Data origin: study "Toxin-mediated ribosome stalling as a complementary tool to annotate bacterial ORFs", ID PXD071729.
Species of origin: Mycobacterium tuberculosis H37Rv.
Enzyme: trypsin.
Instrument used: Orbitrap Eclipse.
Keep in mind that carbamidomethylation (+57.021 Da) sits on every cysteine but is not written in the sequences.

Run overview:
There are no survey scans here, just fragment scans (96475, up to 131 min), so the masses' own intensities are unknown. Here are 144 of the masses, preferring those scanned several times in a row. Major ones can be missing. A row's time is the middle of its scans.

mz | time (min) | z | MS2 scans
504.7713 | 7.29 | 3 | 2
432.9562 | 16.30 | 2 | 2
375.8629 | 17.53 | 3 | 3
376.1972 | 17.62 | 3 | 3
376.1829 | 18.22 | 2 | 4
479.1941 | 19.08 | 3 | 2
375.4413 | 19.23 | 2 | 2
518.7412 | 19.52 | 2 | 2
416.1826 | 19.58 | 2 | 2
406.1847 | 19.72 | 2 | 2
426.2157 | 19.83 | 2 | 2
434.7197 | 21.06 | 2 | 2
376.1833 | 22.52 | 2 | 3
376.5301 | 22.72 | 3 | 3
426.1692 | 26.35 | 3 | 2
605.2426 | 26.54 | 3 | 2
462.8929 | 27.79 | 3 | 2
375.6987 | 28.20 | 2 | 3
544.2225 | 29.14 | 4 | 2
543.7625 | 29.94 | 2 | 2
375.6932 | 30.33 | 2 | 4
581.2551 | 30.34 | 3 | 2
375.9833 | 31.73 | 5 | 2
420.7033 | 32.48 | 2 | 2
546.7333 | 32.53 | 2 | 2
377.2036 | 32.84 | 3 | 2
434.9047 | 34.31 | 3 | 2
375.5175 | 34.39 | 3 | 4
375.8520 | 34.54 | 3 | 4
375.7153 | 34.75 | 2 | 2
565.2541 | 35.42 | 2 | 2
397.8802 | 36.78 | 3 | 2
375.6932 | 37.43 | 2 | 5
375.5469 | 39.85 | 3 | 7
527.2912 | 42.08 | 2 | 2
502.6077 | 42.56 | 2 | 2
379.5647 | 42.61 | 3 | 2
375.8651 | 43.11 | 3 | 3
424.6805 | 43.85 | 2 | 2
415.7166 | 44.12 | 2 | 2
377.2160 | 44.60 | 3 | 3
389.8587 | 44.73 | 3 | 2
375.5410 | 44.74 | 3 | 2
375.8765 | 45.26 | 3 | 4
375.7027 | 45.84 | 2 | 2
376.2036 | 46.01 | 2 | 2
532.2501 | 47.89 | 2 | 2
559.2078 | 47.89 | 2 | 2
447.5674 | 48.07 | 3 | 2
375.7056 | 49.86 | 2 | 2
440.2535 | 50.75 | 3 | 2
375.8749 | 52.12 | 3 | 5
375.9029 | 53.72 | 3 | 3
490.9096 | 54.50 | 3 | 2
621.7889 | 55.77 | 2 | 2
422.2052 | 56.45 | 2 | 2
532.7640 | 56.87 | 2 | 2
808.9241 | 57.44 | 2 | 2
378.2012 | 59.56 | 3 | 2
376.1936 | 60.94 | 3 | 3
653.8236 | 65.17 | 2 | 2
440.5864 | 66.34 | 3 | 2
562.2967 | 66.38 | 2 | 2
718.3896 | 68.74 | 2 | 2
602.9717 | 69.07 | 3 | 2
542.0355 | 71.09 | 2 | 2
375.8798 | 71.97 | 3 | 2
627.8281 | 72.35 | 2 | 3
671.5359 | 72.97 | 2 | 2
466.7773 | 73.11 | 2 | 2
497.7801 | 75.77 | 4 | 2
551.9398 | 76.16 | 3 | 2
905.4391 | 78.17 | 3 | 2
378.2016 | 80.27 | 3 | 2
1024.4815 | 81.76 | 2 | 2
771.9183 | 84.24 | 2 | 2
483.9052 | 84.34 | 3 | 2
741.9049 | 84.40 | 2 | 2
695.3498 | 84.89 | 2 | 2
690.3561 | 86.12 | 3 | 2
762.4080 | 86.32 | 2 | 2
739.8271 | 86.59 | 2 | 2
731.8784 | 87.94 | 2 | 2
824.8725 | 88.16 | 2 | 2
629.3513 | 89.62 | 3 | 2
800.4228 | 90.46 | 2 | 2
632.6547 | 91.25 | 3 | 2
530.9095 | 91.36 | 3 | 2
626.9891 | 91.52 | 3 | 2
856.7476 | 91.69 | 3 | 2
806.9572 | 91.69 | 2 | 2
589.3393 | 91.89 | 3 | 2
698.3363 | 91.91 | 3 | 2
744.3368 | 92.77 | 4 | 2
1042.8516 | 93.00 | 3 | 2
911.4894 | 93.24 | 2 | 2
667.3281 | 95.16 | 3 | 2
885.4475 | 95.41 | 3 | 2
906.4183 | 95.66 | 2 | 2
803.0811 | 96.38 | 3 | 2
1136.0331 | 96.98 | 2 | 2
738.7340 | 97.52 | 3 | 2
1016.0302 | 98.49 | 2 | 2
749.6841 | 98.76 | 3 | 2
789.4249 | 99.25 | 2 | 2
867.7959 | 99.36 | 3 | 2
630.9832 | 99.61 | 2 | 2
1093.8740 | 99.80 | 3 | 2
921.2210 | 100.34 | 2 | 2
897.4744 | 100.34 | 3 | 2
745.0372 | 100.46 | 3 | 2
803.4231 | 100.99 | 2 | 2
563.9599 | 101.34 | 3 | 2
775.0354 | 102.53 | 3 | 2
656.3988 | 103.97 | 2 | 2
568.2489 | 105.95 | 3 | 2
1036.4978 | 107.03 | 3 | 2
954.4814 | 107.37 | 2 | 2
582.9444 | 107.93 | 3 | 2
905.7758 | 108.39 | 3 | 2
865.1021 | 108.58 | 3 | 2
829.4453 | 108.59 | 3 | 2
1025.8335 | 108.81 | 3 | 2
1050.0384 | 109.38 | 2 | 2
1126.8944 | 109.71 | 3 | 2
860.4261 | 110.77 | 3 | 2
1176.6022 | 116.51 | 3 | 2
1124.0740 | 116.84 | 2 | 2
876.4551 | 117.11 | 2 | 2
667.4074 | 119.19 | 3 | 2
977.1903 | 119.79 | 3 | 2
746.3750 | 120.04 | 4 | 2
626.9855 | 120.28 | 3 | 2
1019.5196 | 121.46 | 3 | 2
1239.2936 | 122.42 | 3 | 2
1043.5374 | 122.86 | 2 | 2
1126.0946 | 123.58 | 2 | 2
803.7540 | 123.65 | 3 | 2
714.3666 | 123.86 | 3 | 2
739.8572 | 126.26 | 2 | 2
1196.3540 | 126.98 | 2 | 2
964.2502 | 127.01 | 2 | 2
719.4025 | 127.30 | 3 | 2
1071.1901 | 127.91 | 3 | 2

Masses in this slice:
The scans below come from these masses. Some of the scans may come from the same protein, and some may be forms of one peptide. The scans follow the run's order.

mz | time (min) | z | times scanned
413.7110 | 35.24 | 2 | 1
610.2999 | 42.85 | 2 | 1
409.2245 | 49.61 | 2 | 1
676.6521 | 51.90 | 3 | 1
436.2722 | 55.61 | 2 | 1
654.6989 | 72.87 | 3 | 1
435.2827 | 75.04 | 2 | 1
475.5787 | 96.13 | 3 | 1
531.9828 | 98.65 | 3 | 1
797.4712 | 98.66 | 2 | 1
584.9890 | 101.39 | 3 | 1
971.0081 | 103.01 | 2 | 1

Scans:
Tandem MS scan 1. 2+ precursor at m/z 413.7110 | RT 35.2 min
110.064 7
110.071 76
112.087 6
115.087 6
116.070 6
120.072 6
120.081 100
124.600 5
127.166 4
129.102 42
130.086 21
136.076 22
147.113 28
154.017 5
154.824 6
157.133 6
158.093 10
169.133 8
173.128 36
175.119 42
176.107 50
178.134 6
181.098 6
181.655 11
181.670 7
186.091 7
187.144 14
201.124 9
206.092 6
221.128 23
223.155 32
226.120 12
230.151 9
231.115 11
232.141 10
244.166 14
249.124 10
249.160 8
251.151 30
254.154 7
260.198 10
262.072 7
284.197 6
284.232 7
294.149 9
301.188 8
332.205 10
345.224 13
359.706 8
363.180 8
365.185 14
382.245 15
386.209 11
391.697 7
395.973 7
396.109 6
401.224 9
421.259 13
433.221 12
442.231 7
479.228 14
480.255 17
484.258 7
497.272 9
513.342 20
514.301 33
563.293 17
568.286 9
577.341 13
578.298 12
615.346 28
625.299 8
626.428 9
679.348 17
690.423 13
Interpreted peaks:
- y1+ +K, 147.113
- y2+ +M[Oxidation], 294.149
- y3+ +A, 365.185
- y4+ +N, 479.228
- y5+ +V, 578.298
- y6+ +T, 679.348
- b2+ +FT, 249.124
- y1-H2O+, 129.102
- y1-NH3+, 130.086
- y2-CH4SO+, 230.151
- y3-CH4SO+, 301.188
- y5-CH4SO+, 514.301
- y6-CH4SO+, 615.346
- b2-H2O+, 231.115
- a2+, 221.128
- F immonium, 120.081
Candidates, best first:
#1 FTVNAM[Oxidation]K (99%)
Protein: Adenosine deaminase (add, P63907)

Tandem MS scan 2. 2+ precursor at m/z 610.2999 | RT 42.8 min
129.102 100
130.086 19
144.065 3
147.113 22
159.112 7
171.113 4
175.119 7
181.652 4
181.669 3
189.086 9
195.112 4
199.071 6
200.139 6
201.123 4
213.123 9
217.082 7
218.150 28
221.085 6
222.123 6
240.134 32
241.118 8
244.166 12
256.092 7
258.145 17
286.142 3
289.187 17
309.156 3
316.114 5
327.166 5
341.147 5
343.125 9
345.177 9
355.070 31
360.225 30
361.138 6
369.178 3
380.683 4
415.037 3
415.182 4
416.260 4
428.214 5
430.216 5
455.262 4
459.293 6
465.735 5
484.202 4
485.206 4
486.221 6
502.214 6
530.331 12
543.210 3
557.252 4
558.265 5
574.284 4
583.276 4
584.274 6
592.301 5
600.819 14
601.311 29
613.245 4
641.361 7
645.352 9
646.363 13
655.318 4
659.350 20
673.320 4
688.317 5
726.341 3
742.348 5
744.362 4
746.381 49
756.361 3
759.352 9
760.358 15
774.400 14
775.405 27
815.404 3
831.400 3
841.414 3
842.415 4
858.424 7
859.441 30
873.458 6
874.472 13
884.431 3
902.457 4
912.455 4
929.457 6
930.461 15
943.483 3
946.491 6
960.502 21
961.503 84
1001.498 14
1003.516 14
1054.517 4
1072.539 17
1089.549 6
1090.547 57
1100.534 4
Interpreted peaks:
- y1+ +R, 175.119
- y3+ +LQ, 416.260
- y6+ +GGE, 659.350
- y7+ +S, 746.381
- y9+ +SL, 946.491
- y10+ +G, 1003.516
- b2+ +DT, 217.082
- b4+ +GS, 361.138
- y9-NH3+, 929.457
- b2-H2O+, 199.071
- b3-H2O+, 256.092
- b4-H2O+, 343.125
- a2+, 189.086
Candidates, best first:
#1 DTGSLSGGELQR (90%)
Protein: Uncharacterized ABC transporter ATP-binding protein Rv2326c (Rv2326c, P9WQI7)
Looks chimeric with: KESVEDAVAAAK, charge 2, m/z 609.32; its peaks: y1+ 147.113, y2+ 218.150, b2+ 258.145, y3+ 289.187, b3+ 345.177, y4+ 360.225, y5+ 459.293, y6+ 530.331, y7+ 645.352, b6+ 688.317, b7+ 759.352, y8+ 774.400, b8+ 858.424, y10+ 960.502, y11+ 1089.549

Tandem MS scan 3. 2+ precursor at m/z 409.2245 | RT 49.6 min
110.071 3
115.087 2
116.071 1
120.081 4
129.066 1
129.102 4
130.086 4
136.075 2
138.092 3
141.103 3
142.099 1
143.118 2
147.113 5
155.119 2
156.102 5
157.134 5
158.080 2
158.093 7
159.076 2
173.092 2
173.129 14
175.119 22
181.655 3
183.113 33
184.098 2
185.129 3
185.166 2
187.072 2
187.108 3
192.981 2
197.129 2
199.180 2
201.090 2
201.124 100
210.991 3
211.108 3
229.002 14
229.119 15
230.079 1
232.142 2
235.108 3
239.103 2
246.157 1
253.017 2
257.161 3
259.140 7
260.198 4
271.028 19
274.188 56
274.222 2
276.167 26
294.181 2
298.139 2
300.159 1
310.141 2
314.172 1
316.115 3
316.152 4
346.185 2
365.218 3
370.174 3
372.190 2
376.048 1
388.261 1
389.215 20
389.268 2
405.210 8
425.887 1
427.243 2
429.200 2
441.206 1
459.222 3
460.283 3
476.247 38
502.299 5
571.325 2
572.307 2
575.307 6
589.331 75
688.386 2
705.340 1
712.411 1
Interpreted peaks:
- y1+ +R, 175.119
- y2+ +V, 274.188
- y3+ +D, 389.215
- y4+ +L, 502.299
- y5+ +S, 589.331
- b2+ +EV, 229.119
- b3+ +S, 316.152
- y1-NH3+, 158.093
- y2-NH3+, 257.161
- y3-NH3+, 372.190
- y5-H2O+, 571.325
- y5-NH3+, 572.307
- b2-H2O+, 211.108
- b3-H2O+, 298.139
- a2+, 201.124
- int VS, 187.108
Candidates, best first:
#1 EVSLDVR (99%)
Protein: Uncharacterized ABC transporter ATP-binding protein Rv2326c (Rv2326c, P9WQI7)

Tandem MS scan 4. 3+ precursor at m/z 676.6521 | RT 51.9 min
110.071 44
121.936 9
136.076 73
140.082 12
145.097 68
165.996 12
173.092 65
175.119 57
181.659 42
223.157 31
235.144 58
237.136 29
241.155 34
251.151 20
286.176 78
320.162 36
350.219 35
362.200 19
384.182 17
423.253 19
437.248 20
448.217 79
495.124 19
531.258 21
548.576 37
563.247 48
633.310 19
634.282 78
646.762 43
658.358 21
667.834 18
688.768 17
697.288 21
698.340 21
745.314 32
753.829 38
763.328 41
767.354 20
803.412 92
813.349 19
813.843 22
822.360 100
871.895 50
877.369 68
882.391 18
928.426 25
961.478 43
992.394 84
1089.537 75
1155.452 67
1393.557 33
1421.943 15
Interpreted peaks:
- y1+ +R, 175.119
- y4+ +SAD, 448.217
- y5+ +D, 563.247
- y6+ +A, 634.282
- y7+ +E, 763.328
- y8+ +N, 877.369
- y9+ +D, 992.394
- y10+ +Y, 1155.452
- y11++ +H, 646.762
- y12+ +T, 1393.557
- y12++, 697.288
- y13++ +I, 753.829
- y14++ +H, 822.360
- y15++ +V, 871.895
- y16++ +L, 928.426
- b2+ +TA, 173.092
- b3+ +L, 286.176
- b8++, 437.248
- b11++ +YDN, 633.310
- y7-H2O+, 745.314
- y12-NH3++, 688.768
- y14-H2O++, 813.349
- y14-NH3++, 813.843
- a2+, 145.097
- int HI-CO, 223.157
- int VH, 237.136
- int HI, 251.151
- int LVH, 350.219
- H immonium, 110.071
- Y immonium, 136.076
Candidates, best first:
#1 TALVHITHYDNEADSADR (99%)
Protein: Uncharacterized ABC transporter ATP-binding protein Rv2326c (Rv2326c, P9WQI7)

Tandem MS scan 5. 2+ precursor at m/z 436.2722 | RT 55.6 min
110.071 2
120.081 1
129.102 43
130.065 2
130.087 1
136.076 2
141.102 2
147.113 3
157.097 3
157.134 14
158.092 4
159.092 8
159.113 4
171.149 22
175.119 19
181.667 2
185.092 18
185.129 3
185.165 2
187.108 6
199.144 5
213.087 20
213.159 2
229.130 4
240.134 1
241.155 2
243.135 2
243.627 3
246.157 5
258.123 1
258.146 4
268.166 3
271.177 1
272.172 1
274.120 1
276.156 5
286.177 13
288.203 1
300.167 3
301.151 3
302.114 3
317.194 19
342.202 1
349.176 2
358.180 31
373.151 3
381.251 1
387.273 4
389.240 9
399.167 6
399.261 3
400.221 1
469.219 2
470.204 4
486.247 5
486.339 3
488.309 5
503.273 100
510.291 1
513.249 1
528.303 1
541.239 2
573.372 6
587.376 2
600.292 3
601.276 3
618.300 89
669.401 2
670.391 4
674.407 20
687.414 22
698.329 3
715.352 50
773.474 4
Interpreted peaks:
- y1+ +R, 175.119
- y2+ +L, 288.203
- y3+ +V, 387.273
- y4+ +V, 486.339
- y5+ +S, 573.372
- y6+ +N, 687.414
- b2+ +AI, 185.129
- y1-NH3+, 158.092
- y6-H2O+, 669.401
- y6-NH3+, 670.391
- a2+, 157.134
- a3+, 271.177
Candidates, best first:
#1 AINSVVLR (90%)
Protein: L-asparagine permease 2 (ansP2, P9WQM7)
Looks chimeric with: GVPDWAAR, charge 2, m/z 436.22; its peaks: b2+ 157.097, y2+ 246.157, y3+ 317.194, y4+ 503.273, y5+ 618.300, y6+ 715.352

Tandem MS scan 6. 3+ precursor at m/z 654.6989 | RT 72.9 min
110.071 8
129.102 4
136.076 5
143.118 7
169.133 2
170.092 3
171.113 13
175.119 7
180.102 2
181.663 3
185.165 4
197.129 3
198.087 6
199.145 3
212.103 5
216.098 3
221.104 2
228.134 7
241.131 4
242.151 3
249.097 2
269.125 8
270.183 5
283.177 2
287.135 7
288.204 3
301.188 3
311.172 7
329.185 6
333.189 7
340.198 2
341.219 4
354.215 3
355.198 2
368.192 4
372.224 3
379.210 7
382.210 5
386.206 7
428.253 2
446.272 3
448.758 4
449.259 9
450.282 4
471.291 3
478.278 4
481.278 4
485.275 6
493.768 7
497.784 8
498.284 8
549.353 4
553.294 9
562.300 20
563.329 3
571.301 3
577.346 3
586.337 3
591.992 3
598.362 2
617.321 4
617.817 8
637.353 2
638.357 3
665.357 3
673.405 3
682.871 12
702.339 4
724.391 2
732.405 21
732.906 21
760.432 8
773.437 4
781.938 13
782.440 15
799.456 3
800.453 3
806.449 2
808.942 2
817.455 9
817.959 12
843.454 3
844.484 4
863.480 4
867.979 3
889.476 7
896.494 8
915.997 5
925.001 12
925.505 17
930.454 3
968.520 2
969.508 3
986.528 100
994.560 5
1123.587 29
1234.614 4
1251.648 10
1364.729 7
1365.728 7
Interpreted peaks:
- y1+ +R, 175.119
- y3+ +GT, 333.189
- y4+ +L, 446.272
- y6+ +QV, 673.405
- y7+ +S, 760.432
- y8+ +E, 889.476
- y9+ +P, 986.528
- y9++, 493.768
- y10+ +H, 1123.587
- y10++, 562.300
- y11+ +Q, 1251.648
- y12+ +L, 1364.729
- y12++, 682.871
- y13++ +V, 732.405
- y14++ +V, 781.938
- y15++ +A, 817.455
- y16++ +T, 867.979
- y17++ +G, 896.494
- y18++ +G, 925.001
- b2+ +LG, 171.113
- b3+ +G, 228.134
- b4+ +T, 329.185
- b7+ +AVV, 598.362
- y9-H2O+, 968.520
- y9-NH3+, 969.508
- y10-H2O++, 553.294
- y11-NH3+, 1234.614
- y11-H2O++, 617.321
- y11-NH3++, 617.817
- y15-NH3++, 808.942
- y18-H2O++, 915.997
- b4-H2O+, 311.172
- b5-H2O+, 382.210
- b6-H2O+, 481.278
- b16-H2O++, 806.449
- a2+, 143.118
- a4+, 301.188
- int SQ-H2O, 198.087
- int VV, 199.145
- int SQ, 216.098
- int LQ, 242.151
- int AVV, 270.183
- int GGTA, 287.135
- int VLQ, 341.219
- int LQH, 379.210
- int SQVL, 428.253
- int VLQH, 478.278
- H immonium, 110.071
- y13++ iso1, 732.906
- y14++ iso1, 782.440
- y15++ iso1, 817.959
- y18++ iso1, 925.505
- y12+ iso1, 1365.728
Candidates, best first:
#1 LGGTAVVLQHPESQVLGTR (99%)
Protein: Uncharacterized ABC transporter ATP-binding protein Rv2326c (Rv2326c, P9WQI7)

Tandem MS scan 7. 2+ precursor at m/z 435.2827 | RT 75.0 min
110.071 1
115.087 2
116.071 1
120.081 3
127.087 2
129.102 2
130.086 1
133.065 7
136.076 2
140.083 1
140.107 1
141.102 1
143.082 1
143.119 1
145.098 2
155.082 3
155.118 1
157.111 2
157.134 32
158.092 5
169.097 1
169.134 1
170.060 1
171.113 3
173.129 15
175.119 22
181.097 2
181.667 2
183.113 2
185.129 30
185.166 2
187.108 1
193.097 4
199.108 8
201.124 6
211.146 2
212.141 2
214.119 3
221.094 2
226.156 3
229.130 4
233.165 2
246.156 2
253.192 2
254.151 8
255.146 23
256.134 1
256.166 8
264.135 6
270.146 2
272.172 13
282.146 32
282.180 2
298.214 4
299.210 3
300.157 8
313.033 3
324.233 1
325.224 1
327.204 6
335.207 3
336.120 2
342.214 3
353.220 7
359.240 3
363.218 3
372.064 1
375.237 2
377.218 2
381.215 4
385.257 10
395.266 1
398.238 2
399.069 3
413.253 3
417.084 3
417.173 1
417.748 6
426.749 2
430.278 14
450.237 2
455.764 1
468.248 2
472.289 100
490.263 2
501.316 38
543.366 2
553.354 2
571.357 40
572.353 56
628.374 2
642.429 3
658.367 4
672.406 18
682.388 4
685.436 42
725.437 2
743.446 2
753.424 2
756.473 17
Interpreted peaks:
- y1+ +R, 175.119
- y2+ +A, 246.156
- y3+ +L, 359.240
- y4+ +A, 430.278
- y5+ +A, 501.316
- y6+ +A, 572.353
- y7+ +L, 685.436
- y8+ +A, 756.473
- b2+ +LA, 185.129
- b3+ +L, 298.214
- y1-NH3+, 158.092
- y2-NH3+, 229.130
- y3-NH3+, 342.214
- y4-NH3+, 413.253
- a2+, 157.134
- int AAA, 214.119
- int ALA, 256.166
- int ALAA, 327.204
Candidates, best first:
#1 LALAAALAR (99%)
Protein: Uncharacterized ABC transporter ATP-binding protein Rv2326c (Rv2326c, P9WQI7)

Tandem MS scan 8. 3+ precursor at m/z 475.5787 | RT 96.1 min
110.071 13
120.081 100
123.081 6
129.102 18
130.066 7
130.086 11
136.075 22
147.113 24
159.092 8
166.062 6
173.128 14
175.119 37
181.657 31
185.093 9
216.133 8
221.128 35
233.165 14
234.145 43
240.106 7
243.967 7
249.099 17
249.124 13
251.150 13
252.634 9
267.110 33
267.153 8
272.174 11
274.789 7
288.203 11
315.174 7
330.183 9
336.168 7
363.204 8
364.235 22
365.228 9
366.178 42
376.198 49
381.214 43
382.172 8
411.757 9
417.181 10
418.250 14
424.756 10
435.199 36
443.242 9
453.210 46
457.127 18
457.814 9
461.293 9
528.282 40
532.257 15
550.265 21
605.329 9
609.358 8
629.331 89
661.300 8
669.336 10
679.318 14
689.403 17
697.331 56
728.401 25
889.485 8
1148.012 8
Interpreted peaks:
- y1+ +K, 147.113
- y2+ +S, 234.145
- y3+ +F, 381.214
- y4+ +F, 528.282
- y5+ +T, 629.331
- y6+ +V, 728.401
- b2+ +EH, 267.110
- b3+ +V, 366.178
- b4+ +S, 453.210
- b5+ +P, 550.265
- b6+ +F, 697.331
- y1-H2O+, 129.102
- y1-NH3+, 130.086
- y2-H2O+, 216.133
- y3-H2O+, 363.204
- b2-H2O+, 249.099
- b4-H2O+, 435.199
- b5-H2O+, 532.257
- b6-H2O+, 679.318
- a6+, 669.336
- int SP, 185.093
- int TF-CO, 221.128
- int TF, 249.124
- H immonium, 110.071
- F immonium, 120.081
Candidates, best first:
#1 EHVSPFVTFFSK (99%)
Protein: L-asparagine permease 2 (ansP2, P9WQM7)

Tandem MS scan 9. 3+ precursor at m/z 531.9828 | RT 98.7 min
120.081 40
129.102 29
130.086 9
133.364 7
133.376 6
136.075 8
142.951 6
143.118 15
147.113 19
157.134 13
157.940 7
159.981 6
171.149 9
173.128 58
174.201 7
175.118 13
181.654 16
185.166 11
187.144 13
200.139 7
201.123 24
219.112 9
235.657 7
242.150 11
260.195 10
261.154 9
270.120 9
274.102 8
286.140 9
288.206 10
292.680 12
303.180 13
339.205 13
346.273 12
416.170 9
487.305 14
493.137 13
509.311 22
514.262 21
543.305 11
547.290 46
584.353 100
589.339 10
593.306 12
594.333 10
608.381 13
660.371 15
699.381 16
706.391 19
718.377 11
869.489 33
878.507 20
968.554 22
Interpreted peaks:
- y1+ +R, 175.118
- y3+ +GA, 303.180
- y5+ +AL, 487.305
- y6+ +P, 584.353
- y6++, 292.680
- y7+ +D, 699.381
- y9+ +GL, 869.489
- y10+ +V, 968.554
- b3+ +VAA, 242.150
- b6-H2O+, 509.311
- b7-H2O+, 608.381
- a2+, 143.118
- int GLD, 286.140
- int PALG, 339.205
Candidates, best first:
#1 VAAALTVVGLDPALGAR (99%)
Protein: Uncharacterized ABC transporter ATP-binding protein Rv2326c (Rv2326c, P9WQI7)

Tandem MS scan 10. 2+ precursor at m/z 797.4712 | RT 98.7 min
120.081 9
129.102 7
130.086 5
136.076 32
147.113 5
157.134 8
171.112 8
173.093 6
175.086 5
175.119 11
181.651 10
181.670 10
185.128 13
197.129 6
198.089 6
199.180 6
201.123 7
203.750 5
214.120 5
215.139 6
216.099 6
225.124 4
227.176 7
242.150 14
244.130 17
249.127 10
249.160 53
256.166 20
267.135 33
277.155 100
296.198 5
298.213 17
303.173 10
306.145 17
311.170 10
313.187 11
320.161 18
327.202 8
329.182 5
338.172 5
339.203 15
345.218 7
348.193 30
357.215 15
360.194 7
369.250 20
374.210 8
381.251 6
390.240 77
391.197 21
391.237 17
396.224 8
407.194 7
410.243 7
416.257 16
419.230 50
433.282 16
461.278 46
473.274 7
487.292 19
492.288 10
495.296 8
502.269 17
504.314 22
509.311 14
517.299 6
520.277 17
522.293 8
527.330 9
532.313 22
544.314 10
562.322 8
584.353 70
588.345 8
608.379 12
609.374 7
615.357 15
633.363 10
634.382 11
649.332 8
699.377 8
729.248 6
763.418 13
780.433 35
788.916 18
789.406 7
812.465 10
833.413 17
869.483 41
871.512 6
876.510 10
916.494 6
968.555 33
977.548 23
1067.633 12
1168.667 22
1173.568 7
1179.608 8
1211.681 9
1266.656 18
The same neutral mass as scan 9, at another charge and at about the same time. The peaks in common include scan 9's b3+, y1+, y3+, y5+, y6+, y7+, y9+ and y10+.
Interpreted peaks:
- y1+ +R, 175.119
- y3+ +GA, 303.173
- y4+ +L, 416.257
- y5+ +A, 487.292
- y6+ +P, 584.353
- y7+ +D, 699.377
- y8+ +L, 812.465
- y9+ +G, 869.483
- y10+ +V, 968.555
- y11+ +V, 1067.633
- y12+ +T, 1168.667
- b2+ +VA, 171.112
- b3+ +A, 242.150
- b4+ +A, 313.187
- b6-H2O+, 509.311
- b7-H2O+, 608.379
- int AAA, 214.120
- int AAL, 256.166
- int AAAL, 327.202
- int PALG, 339.203
- int AALT, 357.215
- int VVGL, 369.250
Candidates, best first:
#1 VAAALTVVGLDPALGAR (99%)
Protein: Uncharacterized ABC transporter ATP-binding protein Rv2326c (Rv2326c, P9WQI7)

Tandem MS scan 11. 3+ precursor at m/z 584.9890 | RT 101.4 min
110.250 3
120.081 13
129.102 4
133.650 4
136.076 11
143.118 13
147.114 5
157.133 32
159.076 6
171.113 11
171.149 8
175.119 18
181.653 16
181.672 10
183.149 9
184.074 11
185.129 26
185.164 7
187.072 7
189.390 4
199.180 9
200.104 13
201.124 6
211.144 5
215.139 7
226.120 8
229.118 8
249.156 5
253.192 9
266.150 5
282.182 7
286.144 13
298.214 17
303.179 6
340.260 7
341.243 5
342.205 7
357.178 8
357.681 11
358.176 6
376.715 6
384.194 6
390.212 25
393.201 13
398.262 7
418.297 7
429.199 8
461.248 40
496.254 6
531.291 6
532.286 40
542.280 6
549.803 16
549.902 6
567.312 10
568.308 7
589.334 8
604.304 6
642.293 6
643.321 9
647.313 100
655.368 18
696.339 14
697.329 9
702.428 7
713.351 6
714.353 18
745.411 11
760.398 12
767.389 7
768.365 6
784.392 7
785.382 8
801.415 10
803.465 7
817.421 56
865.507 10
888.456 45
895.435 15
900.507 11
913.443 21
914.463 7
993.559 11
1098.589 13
Interpreted peaks:
- y1+ +R, 175.119
- y2+ +Q, 303.179
- y3+ +S, 390.212
- y4+ +A, 461.248
- y5+ +A, 532.286
- y6+ +D, 647.313
- y7+ +L, 760.398
- y8+ +G, 817.421
- y9+ +A, 888.456
- y11+ +PL, 1098.589
- y11++, 549.803
- b2+ +AL, 185.129
- b3+ +I, 298.214
- b6+ +LDE, 655.368
- b8+ +PL, 865.507
- b10+ +AG, 993.559
- a2+, 157.133
- int GL-CO, 143.118
- int AS, 159.076
- int GL, 171.113
- int PL-CO, 183.149
- int DA, 187.072
- int LD-CO, 201.124
- int PL, 211.144
- int LD, 229.118
- int PLA, 282.182
- int LIL, 340.260
- int ILD, 342.205
- int AGLD, 357.178
- int AASQ, 358.176
- int PLAGLD, 567.312
Candidates, best first:
#1 ALILDEPLAGLDAASQR (99%)
Protein: Uncharacterized ABC transporter ATP-binding protein Rv2326c (Rv2326c, P9WQI7)

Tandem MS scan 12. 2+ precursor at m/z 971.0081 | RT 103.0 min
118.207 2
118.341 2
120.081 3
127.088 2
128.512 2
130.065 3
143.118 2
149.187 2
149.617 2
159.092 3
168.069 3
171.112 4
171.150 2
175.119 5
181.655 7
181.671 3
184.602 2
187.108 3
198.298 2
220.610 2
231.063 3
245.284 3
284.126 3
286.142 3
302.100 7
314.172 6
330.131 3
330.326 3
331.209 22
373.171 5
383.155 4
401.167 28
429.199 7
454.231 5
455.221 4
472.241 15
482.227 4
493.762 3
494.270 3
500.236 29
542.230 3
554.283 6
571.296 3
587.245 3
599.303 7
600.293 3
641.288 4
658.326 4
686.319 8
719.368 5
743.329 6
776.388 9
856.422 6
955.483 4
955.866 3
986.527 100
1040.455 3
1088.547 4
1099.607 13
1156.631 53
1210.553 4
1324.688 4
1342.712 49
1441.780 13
Interpreted peaks:
- y1+ +R, 175.119
- y3+ +VG, 331.209
- y7+, 719.368
- y8+ +G, 776.388
- y10+ +PL, 986.527
- y10++, 493.762
- y11+ +L, 1099.607
- y12+ +G, 1156.631
- y13+ +W, 1342.712
- y14+ +V, 1441.780
- b2+ +VA, 171.112
- b3+ +D, 286.142
- b4+ +D, 401.167
- b5+ +V, 500.236
- b6+ +V, 599.303
- b9+ +WGL, 955.483
- y13-H2O+, 1324.688
- b4-H2O+, 383.155
- b5-H2O+, 482.227
- a2+, 143.118
- a4+, 373.171
- a5+, 472.241
- int DD, 231.063
- int ADD, 302.100
- int DVV, 314.172
- int DDV, 330.131
- int DDVV, 429.199
- W immonium, 159.092
Candidates, best first:
#1 VADDVVWGLPLGTTADVGR (99%)
Protein: Uncharacterized ABC transporter ATP-binding protein Rv2326c (Rv2326c, P9WQI7)

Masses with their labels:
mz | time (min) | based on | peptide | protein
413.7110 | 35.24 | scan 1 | FTVNAM[Oxidation]K | add
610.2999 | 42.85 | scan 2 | DTGSLSGGELQR | Rv2326c
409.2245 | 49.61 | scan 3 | EVSLDVR | Rv2326c
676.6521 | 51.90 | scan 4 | TALVHITHYDNEADSADR | Rv2326c
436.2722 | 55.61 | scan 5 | AINSVVLR | ansP2
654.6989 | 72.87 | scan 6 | LGGTAVVLQHPESQVLGTR | Rv2326c
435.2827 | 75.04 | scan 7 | LALAAALAR | Rv2326c
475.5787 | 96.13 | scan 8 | EHVSPFVTFFSK | ansP2
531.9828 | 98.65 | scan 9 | VAAALTVVGLDPALGAR | Rv2326c
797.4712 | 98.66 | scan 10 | VAAALTVVGLDPALGAR | Rv2326c
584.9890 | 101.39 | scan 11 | ALILDEPLAGLDAASQR | Rv2326c
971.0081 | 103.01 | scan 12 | VADDVVWGLPLGTTADVGR | Rv2326c

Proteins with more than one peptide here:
- Scans 2, 3, 4, 6, 7, 9, 10, 11 and 12: 8 peptides of Uncharacterized ABC transporter ATP-binding protein Rv2326c (Rv2326c, P9WQI7). These scans cover residues 270-276, 319-356, 370-390, 425-442, 586-602 and 627-643 of its 697 residues.
- Scans 5 and 8: 2 peptides of L-asparagine permease 2 (ansP2, P9WQM7). These scans cover residues 248-255 and 278-289 of its 487 residues.